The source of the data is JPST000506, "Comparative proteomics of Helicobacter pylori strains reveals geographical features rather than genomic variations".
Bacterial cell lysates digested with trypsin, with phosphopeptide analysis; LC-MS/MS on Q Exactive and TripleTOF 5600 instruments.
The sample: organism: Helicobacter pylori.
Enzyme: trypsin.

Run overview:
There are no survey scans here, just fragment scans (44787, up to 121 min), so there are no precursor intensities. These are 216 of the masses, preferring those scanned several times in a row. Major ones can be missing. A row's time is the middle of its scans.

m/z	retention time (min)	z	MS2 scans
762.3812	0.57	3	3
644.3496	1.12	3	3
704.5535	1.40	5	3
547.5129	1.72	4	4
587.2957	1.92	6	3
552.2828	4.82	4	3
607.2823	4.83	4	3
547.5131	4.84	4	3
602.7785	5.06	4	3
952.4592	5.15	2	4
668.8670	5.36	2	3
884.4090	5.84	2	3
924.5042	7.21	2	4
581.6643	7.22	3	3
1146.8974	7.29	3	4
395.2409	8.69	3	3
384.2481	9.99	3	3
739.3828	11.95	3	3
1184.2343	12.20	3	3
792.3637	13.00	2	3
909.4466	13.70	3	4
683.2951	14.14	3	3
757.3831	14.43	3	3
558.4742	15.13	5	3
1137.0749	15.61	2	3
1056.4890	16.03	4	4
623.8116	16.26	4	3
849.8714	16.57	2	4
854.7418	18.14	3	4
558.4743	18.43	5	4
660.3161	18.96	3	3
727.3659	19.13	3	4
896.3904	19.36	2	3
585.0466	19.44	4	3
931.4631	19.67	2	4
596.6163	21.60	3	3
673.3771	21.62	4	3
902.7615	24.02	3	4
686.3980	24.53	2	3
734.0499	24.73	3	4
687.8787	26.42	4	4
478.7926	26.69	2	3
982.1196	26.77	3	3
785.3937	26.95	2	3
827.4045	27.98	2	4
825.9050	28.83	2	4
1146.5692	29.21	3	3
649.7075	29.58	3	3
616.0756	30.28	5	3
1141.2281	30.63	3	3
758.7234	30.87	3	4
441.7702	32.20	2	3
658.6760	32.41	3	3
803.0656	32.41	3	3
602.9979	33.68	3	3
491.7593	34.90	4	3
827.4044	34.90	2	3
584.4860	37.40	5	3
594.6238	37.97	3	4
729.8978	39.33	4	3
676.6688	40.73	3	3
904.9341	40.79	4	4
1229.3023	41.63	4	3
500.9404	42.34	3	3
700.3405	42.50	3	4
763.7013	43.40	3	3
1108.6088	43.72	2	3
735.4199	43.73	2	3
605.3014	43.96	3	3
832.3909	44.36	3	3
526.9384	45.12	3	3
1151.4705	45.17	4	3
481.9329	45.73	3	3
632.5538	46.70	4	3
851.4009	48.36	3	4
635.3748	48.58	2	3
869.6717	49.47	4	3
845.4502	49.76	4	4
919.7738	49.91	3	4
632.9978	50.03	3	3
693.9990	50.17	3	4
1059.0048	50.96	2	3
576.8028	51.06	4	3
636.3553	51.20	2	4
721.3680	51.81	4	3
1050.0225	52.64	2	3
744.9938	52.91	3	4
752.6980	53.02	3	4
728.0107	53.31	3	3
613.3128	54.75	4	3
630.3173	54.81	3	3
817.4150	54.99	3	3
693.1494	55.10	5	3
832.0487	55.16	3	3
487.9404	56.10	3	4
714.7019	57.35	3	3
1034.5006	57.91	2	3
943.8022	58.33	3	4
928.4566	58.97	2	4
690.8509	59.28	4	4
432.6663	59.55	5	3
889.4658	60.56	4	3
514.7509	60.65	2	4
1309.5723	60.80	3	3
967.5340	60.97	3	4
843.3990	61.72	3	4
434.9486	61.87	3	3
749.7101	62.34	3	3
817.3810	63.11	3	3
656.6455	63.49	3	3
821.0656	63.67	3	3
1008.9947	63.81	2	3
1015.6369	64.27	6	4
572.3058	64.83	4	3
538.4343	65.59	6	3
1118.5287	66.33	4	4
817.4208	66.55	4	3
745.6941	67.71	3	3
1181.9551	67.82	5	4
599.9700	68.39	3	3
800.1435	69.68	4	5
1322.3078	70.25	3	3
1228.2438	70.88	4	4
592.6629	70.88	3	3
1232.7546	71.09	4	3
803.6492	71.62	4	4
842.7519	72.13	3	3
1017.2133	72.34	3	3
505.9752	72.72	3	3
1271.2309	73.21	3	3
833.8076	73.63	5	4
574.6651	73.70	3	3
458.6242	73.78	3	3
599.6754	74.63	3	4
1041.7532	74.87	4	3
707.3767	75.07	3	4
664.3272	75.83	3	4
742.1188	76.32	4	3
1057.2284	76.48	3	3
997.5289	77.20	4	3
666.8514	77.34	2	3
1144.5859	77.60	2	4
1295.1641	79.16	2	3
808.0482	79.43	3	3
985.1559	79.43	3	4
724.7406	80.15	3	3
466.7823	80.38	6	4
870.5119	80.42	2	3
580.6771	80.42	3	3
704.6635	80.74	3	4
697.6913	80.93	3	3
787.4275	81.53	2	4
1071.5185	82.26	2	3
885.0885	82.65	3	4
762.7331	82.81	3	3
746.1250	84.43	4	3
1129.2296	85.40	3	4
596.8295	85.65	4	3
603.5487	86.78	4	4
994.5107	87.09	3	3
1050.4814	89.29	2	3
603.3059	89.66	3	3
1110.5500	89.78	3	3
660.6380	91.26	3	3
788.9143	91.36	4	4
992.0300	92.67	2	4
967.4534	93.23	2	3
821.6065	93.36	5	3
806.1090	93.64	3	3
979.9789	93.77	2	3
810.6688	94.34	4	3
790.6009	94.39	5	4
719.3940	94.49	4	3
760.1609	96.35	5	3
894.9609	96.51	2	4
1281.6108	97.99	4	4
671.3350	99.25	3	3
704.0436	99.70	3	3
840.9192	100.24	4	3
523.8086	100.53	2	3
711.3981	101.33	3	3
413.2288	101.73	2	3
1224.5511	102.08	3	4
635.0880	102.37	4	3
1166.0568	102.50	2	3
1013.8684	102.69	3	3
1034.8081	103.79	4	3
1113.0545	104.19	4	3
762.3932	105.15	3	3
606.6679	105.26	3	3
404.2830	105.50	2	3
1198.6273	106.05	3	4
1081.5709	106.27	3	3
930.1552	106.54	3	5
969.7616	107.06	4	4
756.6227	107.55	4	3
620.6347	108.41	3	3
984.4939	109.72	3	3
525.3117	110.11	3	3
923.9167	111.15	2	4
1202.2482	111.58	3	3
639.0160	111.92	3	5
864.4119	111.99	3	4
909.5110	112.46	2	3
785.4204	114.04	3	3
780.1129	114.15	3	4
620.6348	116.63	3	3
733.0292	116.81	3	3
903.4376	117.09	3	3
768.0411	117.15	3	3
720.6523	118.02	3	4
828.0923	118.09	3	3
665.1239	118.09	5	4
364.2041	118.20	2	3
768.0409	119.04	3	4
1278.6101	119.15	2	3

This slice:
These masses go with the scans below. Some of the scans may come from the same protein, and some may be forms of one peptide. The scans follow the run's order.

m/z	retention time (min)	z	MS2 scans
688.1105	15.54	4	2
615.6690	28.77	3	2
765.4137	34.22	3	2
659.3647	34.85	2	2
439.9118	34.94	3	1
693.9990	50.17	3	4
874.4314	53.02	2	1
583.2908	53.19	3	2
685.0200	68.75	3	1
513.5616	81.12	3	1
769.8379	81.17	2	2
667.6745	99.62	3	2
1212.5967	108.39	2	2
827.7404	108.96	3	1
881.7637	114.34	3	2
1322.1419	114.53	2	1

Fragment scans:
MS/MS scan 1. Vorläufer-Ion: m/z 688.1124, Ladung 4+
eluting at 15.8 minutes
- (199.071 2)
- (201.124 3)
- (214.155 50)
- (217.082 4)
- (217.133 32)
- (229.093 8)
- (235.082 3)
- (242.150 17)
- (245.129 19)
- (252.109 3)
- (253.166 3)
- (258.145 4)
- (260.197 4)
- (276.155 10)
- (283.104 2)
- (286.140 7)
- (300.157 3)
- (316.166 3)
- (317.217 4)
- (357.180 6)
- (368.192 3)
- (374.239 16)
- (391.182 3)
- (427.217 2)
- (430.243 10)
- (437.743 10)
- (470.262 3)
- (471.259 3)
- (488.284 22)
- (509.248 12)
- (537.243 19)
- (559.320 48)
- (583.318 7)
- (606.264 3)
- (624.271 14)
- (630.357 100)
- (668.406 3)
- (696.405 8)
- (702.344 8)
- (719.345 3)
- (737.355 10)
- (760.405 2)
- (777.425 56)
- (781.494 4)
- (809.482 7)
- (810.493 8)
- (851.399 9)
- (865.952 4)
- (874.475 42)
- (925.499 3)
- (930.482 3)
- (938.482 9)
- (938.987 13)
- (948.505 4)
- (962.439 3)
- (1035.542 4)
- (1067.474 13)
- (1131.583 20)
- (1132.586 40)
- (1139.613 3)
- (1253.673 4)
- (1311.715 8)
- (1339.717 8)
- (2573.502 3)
Best candidate: DAINHSLNTDILRPVSEPFAANGGLK 90%
Peak identities: y_2 at 260.20, y_3 at 317.22, y_4 at 374.24, y_5 at 488.28, y_6 at 559.32, y_7 at 630.36, y_8 at 777.43, y_9 at 874.48, y_9++ at 437.74, b_3 at 300.16, b_17++ at 938.48, b_21++ at 1131.58, y_5-NH3 at 471.26, y_8-NH3 at 760.41, internal-TD-H2O at 199.07, internal-SL at 201.12, internal-TD at 217.08, internal-PF-CO at 217.13, internal-NGG at 229.09, internal-PF at 245.13, internal-NH at 252.11, internal-PFA at 316.17, b_17++ isotope at 938.99

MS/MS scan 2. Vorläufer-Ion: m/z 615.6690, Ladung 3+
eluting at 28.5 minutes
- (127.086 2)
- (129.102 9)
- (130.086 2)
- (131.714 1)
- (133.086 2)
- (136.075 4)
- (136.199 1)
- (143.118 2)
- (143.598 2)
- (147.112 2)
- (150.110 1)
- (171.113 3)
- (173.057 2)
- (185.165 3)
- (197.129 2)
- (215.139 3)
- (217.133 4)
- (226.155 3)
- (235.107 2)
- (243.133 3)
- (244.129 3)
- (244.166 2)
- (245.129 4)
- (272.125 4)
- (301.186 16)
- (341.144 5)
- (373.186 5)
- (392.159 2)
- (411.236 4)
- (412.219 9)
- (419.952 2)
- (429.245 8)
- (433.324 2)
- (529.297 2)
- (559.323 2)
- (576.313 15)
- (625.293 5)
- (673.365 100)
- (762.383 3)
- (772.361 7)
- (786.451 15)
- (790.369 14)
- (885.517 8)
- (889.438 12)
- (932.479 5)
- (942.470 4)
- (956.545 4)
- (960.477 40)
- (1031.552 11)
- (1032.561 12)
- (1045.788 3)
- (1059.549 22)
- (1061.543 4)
Best candidate: ELERDFVAVLPFQGPK 99%
Peak identities: y_1 at 147.11, y_2 at 244.17, y_3 at 301.19, y_4 at 429.25, y_5 at 576.31, y_6 at 673.37, y_7 at 786.45, y_8 at 885.52, y_9 at 956.55, b_2 at 243.13, b_6 at 790.37, b_7 at 889.44, b_8 at 960.48, b_9 at 1059.55, y_1-H2O at 129.10, y_1-NH3 at 130.09, y_2-H2O at 226.16, y_4-H2O at 411.24, y_4-NH3 at 412.22, b_5-H2O at 625.29, b_6-H2O at 772.36, b_8-H2O at 942.47, a_2 at 215.14, a_6 at 762.38, a_8 at 932.48, a_9 at 1031.55, internal-VA-CO at 143.12, internal-VA at 171.11, internal-PF-CO at 217.13, internal-PF at 245.13, internal-PFQ at 373.19, a_9 isotope at 1032.56

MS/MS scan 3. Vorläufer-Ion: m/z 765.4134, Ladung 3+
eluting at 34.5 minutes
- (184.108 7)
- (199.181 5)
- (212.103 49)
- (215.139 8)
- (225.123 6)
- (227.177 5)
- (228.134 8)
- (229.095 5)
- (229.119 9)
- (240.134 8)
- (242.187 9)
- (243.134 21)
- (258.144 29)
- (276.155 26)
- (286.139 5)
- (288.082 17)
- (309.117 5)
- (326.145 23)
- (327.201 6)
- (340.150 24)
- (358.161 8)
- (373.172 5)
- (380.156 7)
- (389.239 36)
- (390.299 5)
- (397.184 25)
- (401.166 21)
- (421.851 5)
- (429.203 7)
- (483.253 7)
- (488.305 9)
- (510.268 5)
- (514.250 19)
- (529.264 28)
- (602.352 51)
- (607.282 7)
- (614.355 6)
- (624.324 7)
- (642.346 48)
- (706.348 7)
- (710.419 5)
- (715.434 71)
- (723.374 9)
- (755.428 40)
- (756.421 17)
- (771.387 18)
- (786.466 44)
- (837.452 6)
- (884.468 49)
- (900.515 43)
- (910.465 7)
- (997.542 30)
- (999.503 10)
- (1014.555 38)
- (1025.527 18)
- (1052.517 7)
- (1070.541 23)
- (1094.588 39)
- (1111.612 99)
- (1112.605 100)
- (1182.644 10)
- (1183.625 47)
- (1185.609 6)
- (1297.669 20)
Best candidate: IKDGDLIELDAPNNALNVLEK 99%
Peak identities: y_2 at 276.16, y_3 at 389.24, y_4 at 488.31, y_5 at 602.35, y_6 at 715.43, y_7 at 786.47, y_8 at 900.52, y_9 at 1014.56, y_10 at 1111.61, y_11 at 1182.64, y_12 at 1297.67, b_2 at 242.19, b_5 at 529.26, b_6 at 642.35, b_7 at 755.43, b_8 at 884.47, b_9 at 997.54, b_11 at 1183.63, y_2-H2O at 258.14, b_6-H2O at 624.32, b_10-H2O at 1094.59, a_6 at 614.36, internal-PN-CO at 184.11, internal-LI-CO at 199.18, internal-PN at 212.10, internal-IE-CO at 215.14, internal-IE-H2O at 225.12, internal-LI at 227.18, internal-LN at 228.13, internal-NN at 229.10, internal-DL at 229.12, internal-IE at 243.13, internal-GDL at 286.14, internal-DGD at 288.08, internal-PNN at 326.15, internal-LNV at 327.20, internal-ELD-H2O at 340.15, internal-ELD at 358.16, internal-APNN at 397.18, internal-DGDL at 401.17, internal-ELDA at 429.20, internal-PNNAL at 510.27, b_7 isotope at 756.42, y_10 isotope at 1112.61

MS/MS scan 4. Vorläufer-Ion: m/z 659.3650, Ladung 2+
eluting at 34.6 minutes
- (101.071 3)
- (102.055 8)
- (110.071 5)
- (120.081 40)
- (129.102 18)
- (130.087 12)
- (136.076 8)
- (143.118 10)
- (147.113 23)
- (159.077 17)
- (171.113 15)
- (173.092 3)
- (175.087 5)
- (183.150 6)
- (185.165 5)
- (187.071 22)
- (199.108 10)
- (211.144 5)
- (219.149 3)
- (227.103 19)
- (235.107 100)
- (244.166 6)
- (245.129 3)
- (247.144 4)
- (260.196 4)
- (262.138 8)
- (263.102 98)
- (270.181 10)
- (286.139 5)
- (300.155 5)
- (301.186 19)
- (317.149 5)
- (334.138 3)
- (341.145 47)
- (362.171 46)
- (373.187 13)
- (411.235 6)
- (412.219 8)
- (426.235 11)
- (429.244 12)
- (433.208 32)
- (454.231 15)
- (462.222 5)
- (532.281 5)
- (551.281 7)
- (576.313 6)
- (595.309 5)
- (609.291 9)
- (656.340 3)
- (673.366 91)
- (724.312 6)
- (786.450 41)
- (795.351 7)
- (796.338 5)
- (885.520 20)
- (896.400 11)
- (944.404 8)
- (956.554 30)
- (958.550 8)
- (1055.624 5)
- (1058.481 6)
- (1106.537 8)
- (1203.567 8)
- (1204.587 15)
Relative to scan 2, the neutral mass is about 527.27 Da lighter. Shared peaks include that scan's y_2, y_3, y_4, y_5, y_6, y_7, y_8 and y_9. Moved by the same mass: scan 2's b_6 to 263.10 (b_2 here), b_7 to 362.17 (b_3 here), b_8 to 433.21 (b_4 here), b_9 to 532.28 (b_5 here).
Best candidate: DFVAVLPFQGPK 99%
Peak identities: y_1 at 147.11, y_2 at 244.17, y_3 at 301.19, y_4 at 429.24, y_5 at 576.31, y_6 at 673.37, y_7 at 786.45, y_8 at 885.52, y_9 at 956.55, y_10 at 1055.62, b_2 at 263.10, b_3 at 362.17, b_4 at 433.21, b_5 at 532.28, y_1-H2O at 129.10, y_1-NH3 at 130.09, y_4-H2O at 411.24, y_4-NH3 at 412.22, y_6-NH3 at 656.34, a_2 at 235.11, internal-VA-CO at 143.12, internal-VA at 171.11, internal-LP-CO at 183.15, internal-LP at 211.14, internal-FV-CO at 219.15, internal-PF at 245.13, internal-FV at 247.14, internal-VAV at 270.18, internal-PFQ at 373.19, imm. Q at 101.07, imm. F at 120.08

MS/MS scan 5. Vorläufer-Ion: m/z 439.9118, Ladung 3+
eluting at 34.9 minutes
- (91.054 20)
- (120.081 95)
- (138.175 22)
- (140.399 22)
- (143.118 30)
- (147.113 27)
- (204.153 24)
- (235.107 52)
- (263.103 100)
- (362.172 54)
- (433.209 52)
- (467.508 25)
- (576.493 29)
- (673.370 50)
The same neutral mass as scan 4, in a different charge state and at about the same time. Shared peaks include scan 4's b_2, b_3, b_4, y_1 and y_6.
Best candidate: DFVAVLPFQGPK 90%
Peak identities: y_1 at 147.11, y_6 at 673.37, b_2 at 263.10, b_3 at 362.17, b_4 at 433.21, a_2 at 235.11, imm. F at 120.08

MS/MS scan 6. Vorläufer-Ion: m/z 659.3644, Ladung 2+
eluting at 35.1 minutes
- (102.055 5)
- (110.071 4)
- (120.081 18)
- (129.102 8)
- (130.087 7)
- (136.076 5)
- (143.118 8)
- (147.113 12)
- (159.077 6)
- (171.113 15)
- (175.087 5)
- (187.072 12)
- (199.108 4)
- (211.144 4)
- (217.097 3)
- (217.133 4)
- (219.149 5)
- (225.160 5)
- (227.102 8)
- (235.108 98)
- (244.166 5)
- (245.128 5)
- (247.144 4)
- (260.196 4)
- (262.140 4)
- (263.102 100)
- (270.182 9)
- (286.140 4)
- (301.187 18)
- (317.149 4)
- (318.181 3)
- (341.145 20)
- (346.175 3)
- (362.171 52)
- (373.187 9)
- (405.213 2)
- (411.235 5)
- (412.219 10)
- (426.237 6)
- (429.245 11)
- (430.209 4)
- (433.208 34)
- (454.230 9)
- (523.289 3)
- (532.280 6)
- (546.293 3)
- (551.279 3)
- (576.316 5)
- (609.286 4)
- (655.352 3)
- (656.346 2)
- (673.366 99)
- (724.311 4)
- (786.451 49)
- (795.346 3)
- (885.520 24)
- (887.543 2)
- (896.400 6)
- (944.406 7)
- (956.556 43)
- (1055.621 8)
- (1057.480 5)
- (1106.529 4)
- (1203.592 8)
Same neutral mass as scan 5, at another charge and at about the same time. Recurring here: scan 5's b_2, b_3, b_4, y_1 and y_6.
Best candidate: DFVAVLPFQGPK 99%
Peak identities: y_1 at 147.11, y_2 at 244.17, y_3 at 301.19, y_4 at 429.25, y_5 at 576.32, y_6 at 673.37, y_7 at 786.45, y_8 at 885.52, y_9 at 956.56, y_10 at 1055.62, b_2 at 263.10, b_3 at 362.17, b_4 at 433.21, b_5 at 532.28, y_1-H2O at 129.10, y_1-NH3 at 130.09, y_4-H2O at 411.24, y_4-NH3 at 412.22, y_6-NH3 at 656.35, a_2 at 235.11, a_4 at 405.21, internal-VA-CO at 143.12, internal-VA at 171.11, internal-LP at 211.14, internal-PF-CO at 217.13, internal-FV-CO at 219.15, internal-PF at 245.13, internal-FV at 247.14, internal-VAV at 270.18, internal-FVA at 318.18, internal-PFQ at 373.19, internal-PFQG at 430.21, imm. F at 120.08

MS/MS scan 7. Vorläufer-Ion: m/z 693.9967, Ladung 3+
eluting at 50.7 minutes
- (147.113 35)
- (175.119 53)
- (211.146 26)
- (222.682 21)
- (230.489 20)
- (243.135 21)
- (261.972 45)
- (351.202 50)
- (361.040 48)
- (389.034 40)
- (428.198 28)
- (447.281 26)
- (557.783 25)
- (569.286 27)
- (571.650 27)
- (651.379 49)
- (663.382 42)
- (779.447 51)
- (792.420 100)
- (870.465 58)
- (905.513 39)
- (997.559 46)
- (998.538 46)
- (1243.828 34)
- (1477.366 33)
Best candidate: no peptide assigned

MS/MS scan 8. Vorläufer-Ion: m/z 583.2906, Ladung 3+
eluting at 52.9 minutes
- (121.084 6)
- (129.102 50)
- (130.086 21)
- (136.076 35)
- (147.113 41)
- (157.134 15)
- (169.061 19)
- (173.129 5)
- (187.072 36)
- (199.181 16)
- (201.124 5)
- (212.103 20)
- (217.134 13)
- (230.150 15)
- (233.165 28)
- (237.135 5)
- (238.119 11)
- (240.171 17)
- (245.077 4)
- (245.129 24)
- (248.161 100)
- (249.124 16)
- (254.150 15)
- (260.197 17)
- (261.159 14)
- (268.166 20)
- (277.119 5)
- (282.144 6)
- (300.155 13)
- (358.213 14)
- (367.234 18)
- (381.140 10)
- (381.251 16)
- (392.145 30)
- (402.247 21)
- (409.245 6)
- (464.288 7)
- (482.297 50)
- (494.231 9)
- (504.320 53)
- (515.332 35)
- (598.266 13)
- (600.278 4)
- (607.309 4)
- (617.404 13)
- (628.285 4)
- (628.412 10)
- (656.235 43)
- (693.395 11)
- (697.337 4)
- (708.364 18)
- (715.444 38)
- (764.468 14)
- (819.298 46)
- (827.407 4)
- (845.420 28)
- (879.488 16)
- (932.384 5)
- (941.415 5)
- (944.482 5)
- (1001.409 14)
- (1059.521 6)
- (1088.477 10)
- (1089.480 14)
Best candidate: EGLLFEDVHTIMDTK 99%
Peak identities: y_1 at 147.11, y_2 at 248.16, y_4 at 494.23, y_5 at 607.31, y_6 at 708.36, y_7 at 845.42, y_8 at 944.48, y_9 at 1059.52, b_2 at 187.07, b_3 at 300.16, y_1-H2O at 129.10, y_1-NH3 at 130.09, y_2-H2O at 230.15, y_7-H2O at 827.41, b_2-H2O at 169.06, b_3-H2O at 282.14, internal-FED at 392.15

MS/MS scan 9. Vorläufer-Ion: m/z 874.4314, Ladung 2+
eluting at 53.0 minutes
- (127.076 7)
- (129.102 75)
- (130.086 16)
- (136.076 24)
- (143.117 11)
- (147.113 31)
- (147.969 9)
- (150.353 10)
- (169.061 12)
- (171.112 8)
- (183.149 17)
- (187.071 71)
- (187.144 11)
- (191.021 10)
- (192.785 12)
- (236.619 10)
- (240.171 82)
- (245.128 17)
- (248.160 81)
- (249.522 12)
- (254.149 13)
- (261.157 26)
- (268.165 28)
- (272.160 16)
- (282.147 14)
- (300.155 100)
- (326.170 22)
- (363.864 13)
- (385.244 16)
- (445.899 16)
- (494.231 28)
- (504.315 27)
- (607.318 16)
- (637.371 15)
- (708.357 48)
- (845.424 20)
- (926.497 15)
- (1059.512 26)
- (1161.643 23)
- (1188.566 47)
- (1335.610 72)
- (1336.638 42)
Same neutral mass as scan 8, in a different charge state and at about the same time. The peaks in common include scan 8's b_3, y_1, y_2, y_4, y_5, y_6, y_7 and y_9.
Best candidate: EGLLFEDVHTIMDTK 99%
Peak identities: y_1 at 147.11, y_2 at 248.16, y_4 at 494.23, y_5 at 607.32, y_6 at 708.36, y_7 at 845.42, y_9 at 1059.51, y_10 at 1188.57, y_11 at 1335.61, b_2 at 187.07, b_3 at 300.16, y_1-H2O at 129.10, y_1-NH3 at 130.09, y_8-H2O at 926.50, b_2-H2O at 169.06, b_3-H2O at 282.15, a_3 at 272.16, internal-GL-CO at 143.12, internal-GL at 171.11, internal-IM at 245.13, internal-LF at 261.16

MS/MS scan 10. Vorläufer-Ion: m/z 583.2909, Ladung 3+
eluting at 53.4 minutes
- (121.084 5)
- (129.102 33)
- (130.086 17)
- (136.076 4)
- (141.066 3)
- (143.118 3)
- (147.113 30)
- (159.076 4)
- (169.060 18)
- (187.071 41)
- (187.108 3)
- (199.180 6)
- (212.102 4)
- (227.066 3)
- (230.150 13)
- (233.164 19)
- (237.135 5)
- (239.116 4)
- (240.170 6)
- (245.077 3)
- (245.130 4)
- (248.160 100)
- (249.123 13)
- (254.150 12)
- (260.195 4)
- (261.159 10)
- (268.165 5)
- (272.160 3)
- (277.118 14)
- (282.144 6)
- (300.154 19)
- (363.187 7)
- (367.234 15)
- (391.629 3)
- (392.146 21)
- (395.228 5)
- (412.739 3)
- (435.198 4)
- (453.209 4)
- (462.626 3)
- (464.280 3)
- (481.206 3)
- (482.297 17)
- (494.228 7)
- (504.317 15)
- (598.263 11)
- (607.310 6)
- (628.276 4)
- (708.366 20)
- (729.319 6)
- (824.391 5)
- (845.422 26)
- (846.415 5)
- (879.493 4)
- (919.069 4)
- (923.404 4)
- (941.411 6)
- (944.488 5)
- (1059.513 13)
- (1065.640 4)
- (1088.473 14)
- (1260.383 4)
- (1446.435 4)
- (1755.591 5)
Same precursor as scan 8. The peaks in common include scan 8's y_1, y_2, y_4, y_5, y_6, y_7, y_8 and y_9.
Best candidate: EGLLFEDVHTIMDTK 99%
Peak identities: y_1 at 147.11, y_2 at 248.16, y_3 at 363.19, y_4 at 494.23, y_5 at 607.31, y_6 at 708.37, y_7 at 845.42, y_8 at 944.49, y_9 at 1059.51, b_2 at 187.07, b_3 at 300.15, y_1-H2O at 129.10, y_1-NH3 at 130.09, y_2-H2O at 230.15, b_2-H2O at 169.06, b_3-H2O at 282.14, b_4-H2O at 395.23, a_2 at 159.08, a_3 at 272.16, internal-ED-H2O at 227.07, internal-LF-CO at 233.16, internal-VH at 237.14, internal-HT at 239.12, internal-ED at 245.08, internal-IM at 245.13, internal-FE-CO at 249.12, internal-LF at 261.16, internal-FE at 277.12, internal-FED at 392.15, internal-DVHT at 453.21, internal-EDVH at 481.21, y_7 isotope at 846.42

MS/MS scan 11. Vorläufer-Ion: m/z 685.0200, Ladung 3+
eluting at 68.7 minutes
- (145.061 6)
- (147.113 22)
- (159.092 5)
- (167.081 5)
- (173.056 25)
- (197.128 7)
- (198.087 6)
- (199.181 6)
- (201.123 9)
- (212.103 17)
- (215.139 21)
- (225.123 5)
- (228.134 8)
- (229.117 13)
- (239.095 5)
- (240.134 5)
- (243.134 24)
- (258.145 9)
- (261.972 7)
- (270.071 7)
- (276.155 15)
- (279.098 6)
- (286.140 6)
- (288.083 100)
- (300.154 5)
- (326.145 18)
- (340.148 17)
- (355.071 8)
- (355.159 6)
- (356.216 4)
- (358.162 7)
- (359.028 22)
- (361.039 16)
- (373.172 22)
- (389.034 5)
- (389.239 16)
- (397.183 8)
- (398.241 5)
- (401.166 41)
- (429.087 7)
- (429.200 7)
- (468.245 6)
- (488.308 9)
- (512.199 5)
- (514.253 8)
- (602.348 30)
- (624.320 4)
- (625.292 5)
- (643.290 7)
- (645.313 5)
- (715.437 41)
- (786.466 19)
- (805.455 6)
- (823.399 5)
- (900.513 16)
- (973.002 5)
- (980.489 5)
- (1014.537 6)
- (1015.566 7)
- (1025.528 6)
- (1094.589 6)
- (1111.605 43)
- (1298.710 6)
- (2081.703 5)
Compared with scan 3, this peptide measures about 241.18 Da lighter. Recurring here: scan 3's y_2, y_3, y_4, y_5, y_6, y_7, y_8 and y_10. Moved by the same mass: that scan's b_5 to 288.08 (b_3 here), b_6 to 401.17 (b_4 here), b_7 to 514.25 (b_5 here), b_8 to 643.29 (b_6 here).
Best candidate: DGDLIELDAPNNALNVLEK 99%
Peak identities: y_1 at 147.11, y_2 at 276.16, y_3 at 389.24, y_4 at 488.31, y_5 at 602.35, y_6 at 715.44, y_7 at 786.47, y_8 at 900.51, y_10 at 1111.61, b_2 at 173.06, b_3 at 288.08, b_4 at 401.17, b_5 at 514.25, b_6 at 643.29, y_2-H2O at 258.15, y_10-NH3 at 1094.59, b_3-H2O at 270.07, a_2 at 145.06, a_4 at 373.17, internal-DL-CO at 201.12, internal-PN at 212.10, internal-IE-CO at 215.14, internal-IE-H2O at 225.12, internal-LN at 228.13, internal-DL at 229.12, internal-IE at 243.13, internal-GDL at 286.14, internal-LDA at 300.15, internal-PNN at 326.15, internal-ELD-H2O at 340.15, internal-LIE at 356.22, internal-ELD at 358.16, internal-APNN at 397.18, internal-ALNV at 398.24, internal-ELDA at 429.20

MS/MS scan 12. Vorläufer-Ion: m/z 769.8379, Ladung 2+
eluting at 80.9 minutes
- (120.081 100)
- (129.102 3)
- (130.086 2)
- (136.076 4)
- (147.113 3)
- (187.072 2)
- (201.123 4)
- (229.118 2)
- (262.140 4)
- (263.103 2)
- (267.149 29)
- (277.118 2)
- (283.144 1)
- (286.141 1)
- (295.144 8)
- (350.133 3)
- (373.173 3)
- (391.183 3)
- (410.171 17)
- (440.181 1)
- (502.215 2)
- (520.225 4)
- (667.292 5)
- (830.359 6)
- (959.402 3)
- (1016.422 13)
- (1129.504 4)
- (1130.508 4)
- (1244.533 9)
Best candidate: FFDLGEYFEEDK 99%
Peak identities: y_1 at 147.11, y_2 at 262.14, y_3 at 391.18, y_4 at 520.23, y_5 at 667.29, y_6 at 830.36, y_7 at 959.40, y_8 at 1016.42, y_9 at 1129.50, y_10 at 1244.53, b_2 at 295.14, b_3 at 410.17, y_1-H2O at 129.10, y_1-NH3 at 130.09, y_3-H2O at 373.17, y_4-H2O at 502.22, a_2 at 267.15, internal-GE at 187.07, internal-DL-CO at 201.12, internal-DL at 229.12, internal-FD at 263.10, internal-FE at 277.12, internal-DLG at 286.14, internal-GEY at 350.13, internal-EYF at 440.18, imm. F at 120.08, imm. Y at 136.08, y_9 isotope at 1130.51

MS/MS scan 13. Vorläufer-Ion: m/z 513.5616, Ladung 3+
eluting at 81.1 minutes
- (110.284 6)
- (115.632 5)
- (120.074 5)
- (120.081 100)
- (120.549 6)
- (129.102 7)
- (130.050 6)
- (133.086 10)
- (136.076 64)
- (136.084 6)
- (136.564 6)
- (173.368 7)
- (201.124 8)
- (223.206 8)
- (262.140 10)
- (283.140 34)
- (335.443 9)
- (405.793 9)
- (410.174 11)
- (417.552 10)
Best candidate: FFDLGEYFEEDK 60%; alternatively something unlisted 40%
Peak identities: y_2 at 262.14, b_3 at 410.17, y_1-H2O at 129.10, imm. F at 120.08, imm. Y at 136.08

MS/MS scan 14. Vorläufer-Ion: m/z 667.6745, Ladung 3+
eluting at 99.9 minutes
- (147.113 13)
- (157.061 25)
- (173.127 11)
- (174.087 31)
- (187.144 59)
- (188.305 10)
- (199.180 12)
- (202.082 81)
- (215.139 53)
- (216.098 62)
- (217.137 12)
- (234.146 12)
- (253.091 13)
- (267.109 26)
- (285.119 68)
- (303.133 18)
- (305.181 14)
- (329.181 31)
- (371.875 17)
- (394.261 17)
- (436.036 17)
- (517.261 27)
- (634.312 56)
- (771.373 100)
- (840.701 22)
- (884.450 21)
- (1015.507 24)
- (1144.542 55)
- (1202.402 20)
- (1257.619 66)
Best candidate: NSTLSQIIEMIHNAQSSK 99%
Peak identities: y_1 at 147.11, y_2 at 234.15, y_6 at 634.31, y_7 at 771.37, y_8 at 884.45, y_9 at 1015.51, y_10 at 1144.54, y_11 at 1257.62, b_2 at 202.08, b_3 at 303.13, b_3-H2O at 285.12, a_2 at 174.09, internal-TL-CO at 187.14, internal-TL at 215.14, internal-SQ at 216.10, internal-LSQ at 329.18

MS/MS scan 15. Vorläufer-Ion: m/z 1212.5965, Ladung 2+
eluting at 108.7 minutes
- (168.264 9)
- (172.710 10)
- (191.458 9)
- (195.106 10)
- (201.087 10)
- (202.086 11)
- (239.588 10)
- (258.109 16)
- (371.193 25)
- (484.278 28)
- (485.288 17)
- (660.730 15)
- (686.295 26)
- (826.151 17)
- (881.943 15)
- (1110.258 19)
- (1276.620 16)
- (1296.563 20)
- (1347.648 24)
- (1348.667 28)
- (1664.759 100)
Best candidate: GAEILIYPSAIGFLEEDSNEEK 60%; alternatively something unlisted 40%
Peak identities: y_11 at 1296.56, y_15 at 1664.76, b_3 at 258.11, b_4 at 371.19, b_5 at 484.28, internal-AE at 201.09, internal-SN at 202.09, b_5 isotope at 485.29

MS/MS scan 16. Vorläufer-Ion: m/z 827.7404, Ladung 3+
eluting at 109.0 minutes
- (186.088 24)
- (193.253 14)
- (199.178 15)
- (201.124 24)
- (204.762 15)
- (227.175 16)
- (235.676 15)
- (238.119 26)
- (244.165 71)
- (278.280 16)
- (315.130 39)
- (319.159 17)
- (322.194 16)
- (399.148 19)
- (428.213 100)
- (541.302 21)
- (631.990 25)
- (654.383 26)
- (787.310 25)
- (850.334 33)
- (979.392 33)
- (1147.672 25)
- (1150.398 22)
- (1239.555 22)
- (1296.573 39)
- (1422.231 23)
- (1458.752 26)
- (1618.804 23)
Best candidate: (+57.02)-GAEILIYPSAIGFLEEDSNEEK 40%; alternatively something unlisted 60%
Peak identities: y_7 at 850.33, y_8 at 979.39, y_10 at 1239.56, y_11 at 1296.57, b_2 at 186.09, b_3 at 315.13, b_4 at 428.21, b_5 at 541.30, b_6 at 654.38, internal-IL-CO at 199.18, internal-IL at 227.18

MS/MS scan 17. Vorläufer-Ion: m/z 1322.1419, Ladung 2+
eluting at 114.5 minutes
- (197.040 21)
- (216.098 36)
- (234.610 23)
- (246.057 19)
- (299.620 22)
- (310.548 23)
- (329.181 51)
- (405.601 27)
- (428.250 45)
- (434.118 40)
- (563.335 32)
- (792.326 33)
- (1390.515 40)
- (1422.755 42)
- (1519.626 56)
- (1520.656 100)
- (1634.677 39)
Best candidate: TNLVVLQELNPYSYFC(+57.02)QSENPK 60%; alternatively something unlisted 40%
Peak identities: y_12 at 1519.63, b_2 at 216.10, b_3 at 329.18, b_4 at 428.25

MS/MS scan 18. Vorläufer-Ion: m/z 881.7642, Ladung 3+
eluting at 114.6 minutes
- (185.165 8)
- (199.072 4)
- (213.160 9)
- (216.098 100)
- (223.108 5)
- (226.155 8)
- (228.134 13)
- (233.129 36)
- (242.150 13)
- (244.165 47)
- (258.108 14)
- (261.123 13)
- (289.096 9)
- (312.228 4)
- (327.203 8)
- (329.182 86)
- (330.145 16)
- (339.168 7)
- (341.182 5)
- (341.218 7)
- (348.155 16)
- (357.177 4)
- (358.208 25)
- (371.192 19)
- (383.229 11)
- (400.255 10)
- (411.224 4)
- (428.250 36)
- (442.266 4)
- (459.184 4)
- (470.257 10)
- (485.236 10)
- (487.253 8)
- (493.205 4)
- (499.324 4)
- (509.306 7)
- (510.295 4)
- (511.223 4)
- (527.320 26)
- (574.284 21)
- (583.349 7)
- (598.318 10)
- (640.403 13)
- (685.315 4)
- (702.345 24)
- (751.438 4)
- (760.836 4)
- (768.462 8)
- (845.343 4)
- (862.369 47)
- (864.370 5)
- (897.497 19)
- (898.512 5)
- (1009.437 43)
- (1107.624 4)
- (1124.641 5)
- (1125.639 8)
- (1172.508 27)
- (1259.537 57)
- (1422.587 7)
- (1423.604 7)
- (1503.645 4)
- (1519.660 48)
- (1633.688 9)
Best candidate: TNLVVLQELNPYSYFC(+57.02)QSENPK 99%
Peak identities: y_2 at 244.17, y_3 at 358.21, y_4 at 487.25, y_5 at 574.28, y_6 at 702.35, y_7 at 862.37, y_8 at 1009.44, y_9 at 1172.51, y_10 at 1259.54, y_11 at 1422.59, y_12 at 1519.66, y_13 at 1633.69, b_2 at 216.10, b_3 at 329.18, b_4 at 428.25, b_5 at 527.32, b_6 at 640.40, b_7 at 768.46, b_8 at 897.50, b_10 at 1124.64, y_2-H2O at 226.16, y_3-NH3 at 341.18, y_6-NH3 at 685.32, y_7-NH3 at 845.34, b_2-NH3 at 199.07, b_4-NH3 at 411.22, b_5-H2O at 509.31, b_5-NH3 at 510.30, b_7-NH3 at 751.44, a_4 at 400.26, a_5 at 499.32, internal-LV-CO at 185.17, internal-LV at 213.16, internal-NL at 228.13, internal-PY-CO at 233.13, internal-LQ at 242.15, internal-QE at 258.11, internal-PY at 261.12, internal-C(+57.02)Q at 289.10, internal-LVV at 312.23, internal-NLV at 327.20, internal-PYS-H2O at 330.15, internal-ELN-H2O at 339.17, internal-VLQ at 341.22, internal-PYS at 348.16, internal-ELN at 357.18, internal-LQE at 371.19, internal-QSEN at 459.18, internal-VLQE at 470.26, internal-QELN at 485.24, internal-PYSY at 511.22, b_8 isotope at 898.51, y_11 isotope at 1423.60

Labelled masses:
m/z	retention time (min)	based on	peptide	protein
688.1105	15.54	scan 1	DAINHSLNTDILRPVSEPFAANGGLK	a variant or close relative of edd
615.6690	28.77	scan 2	ELERDFVAVLPFQGPK	edd
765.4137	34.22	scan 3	IKDGDLIELDAPNNALNVLEK	edd
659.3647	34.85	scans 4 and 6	DFVAVLPFQGPK	edd
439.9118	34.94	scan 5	DFVAVLPFQGPK	edd
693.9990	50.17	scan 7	unassigned	-
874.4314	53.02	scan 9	EGLLFEDVHTIMDTK	a variant or close relative of edd
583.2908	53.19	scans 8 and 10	EGLLFEDVHTIMDTK	a variant or close relative of edd
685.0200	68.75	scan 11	DGDLIELDAPNNALNVLEK	edd
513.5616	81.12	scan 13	FFDLGEYFEEDK (uncertain)	N-carbamoylputrescine amidase (A0A0L0PBC8), if the peptide is right
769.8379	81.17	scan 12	FFDLGEYFEEDK	N-carbamoylputrescine amidase (A0A0L0PBC8)
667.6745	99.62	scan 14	NSTLSQIIEMIHNAQSSK	copA
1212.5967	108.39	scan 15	GAEILIYPSAIGFLEEDSNEEK (uncertain)	N-carbamoylputrescine amidase (A0A0L0PBC8), if the peptide is right
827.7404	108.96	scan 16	(+57.02)-GAEILIYPSAIGFLEEDSNEEK (only a guess)	N-carbamoylputrescine amidase (A0A0L0PBC8), if the peptide is right
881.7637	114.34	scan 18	TNLVVLQELNPYSYFC(+57.02)QSENPK	N-carbamoylputrescine amidase (A0A0L0PBC8)
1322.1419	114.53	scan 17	TNLVVLQELNPYSYFC(+57.02)QSENPK (uncertain)	N-carbamoylputrescine amidase (A0A0L0PBC8), if the peptide is right

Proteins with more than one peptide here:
- Scans 1, 2, 3, 4, 5, 6, 8, 9, 10 and 11: 6 peptides of Phosphogluconate dehydratase (edd, P56111) or of its close relatives.
- Scans 12 and 18: 2 peptides of N-carbamoylputrescine amidase (C2842_03870, A0A0L0PBC8). These scans cover residues 36-69 of its 292 residues. Scans 13, 15, 16 and 17 may belong here too.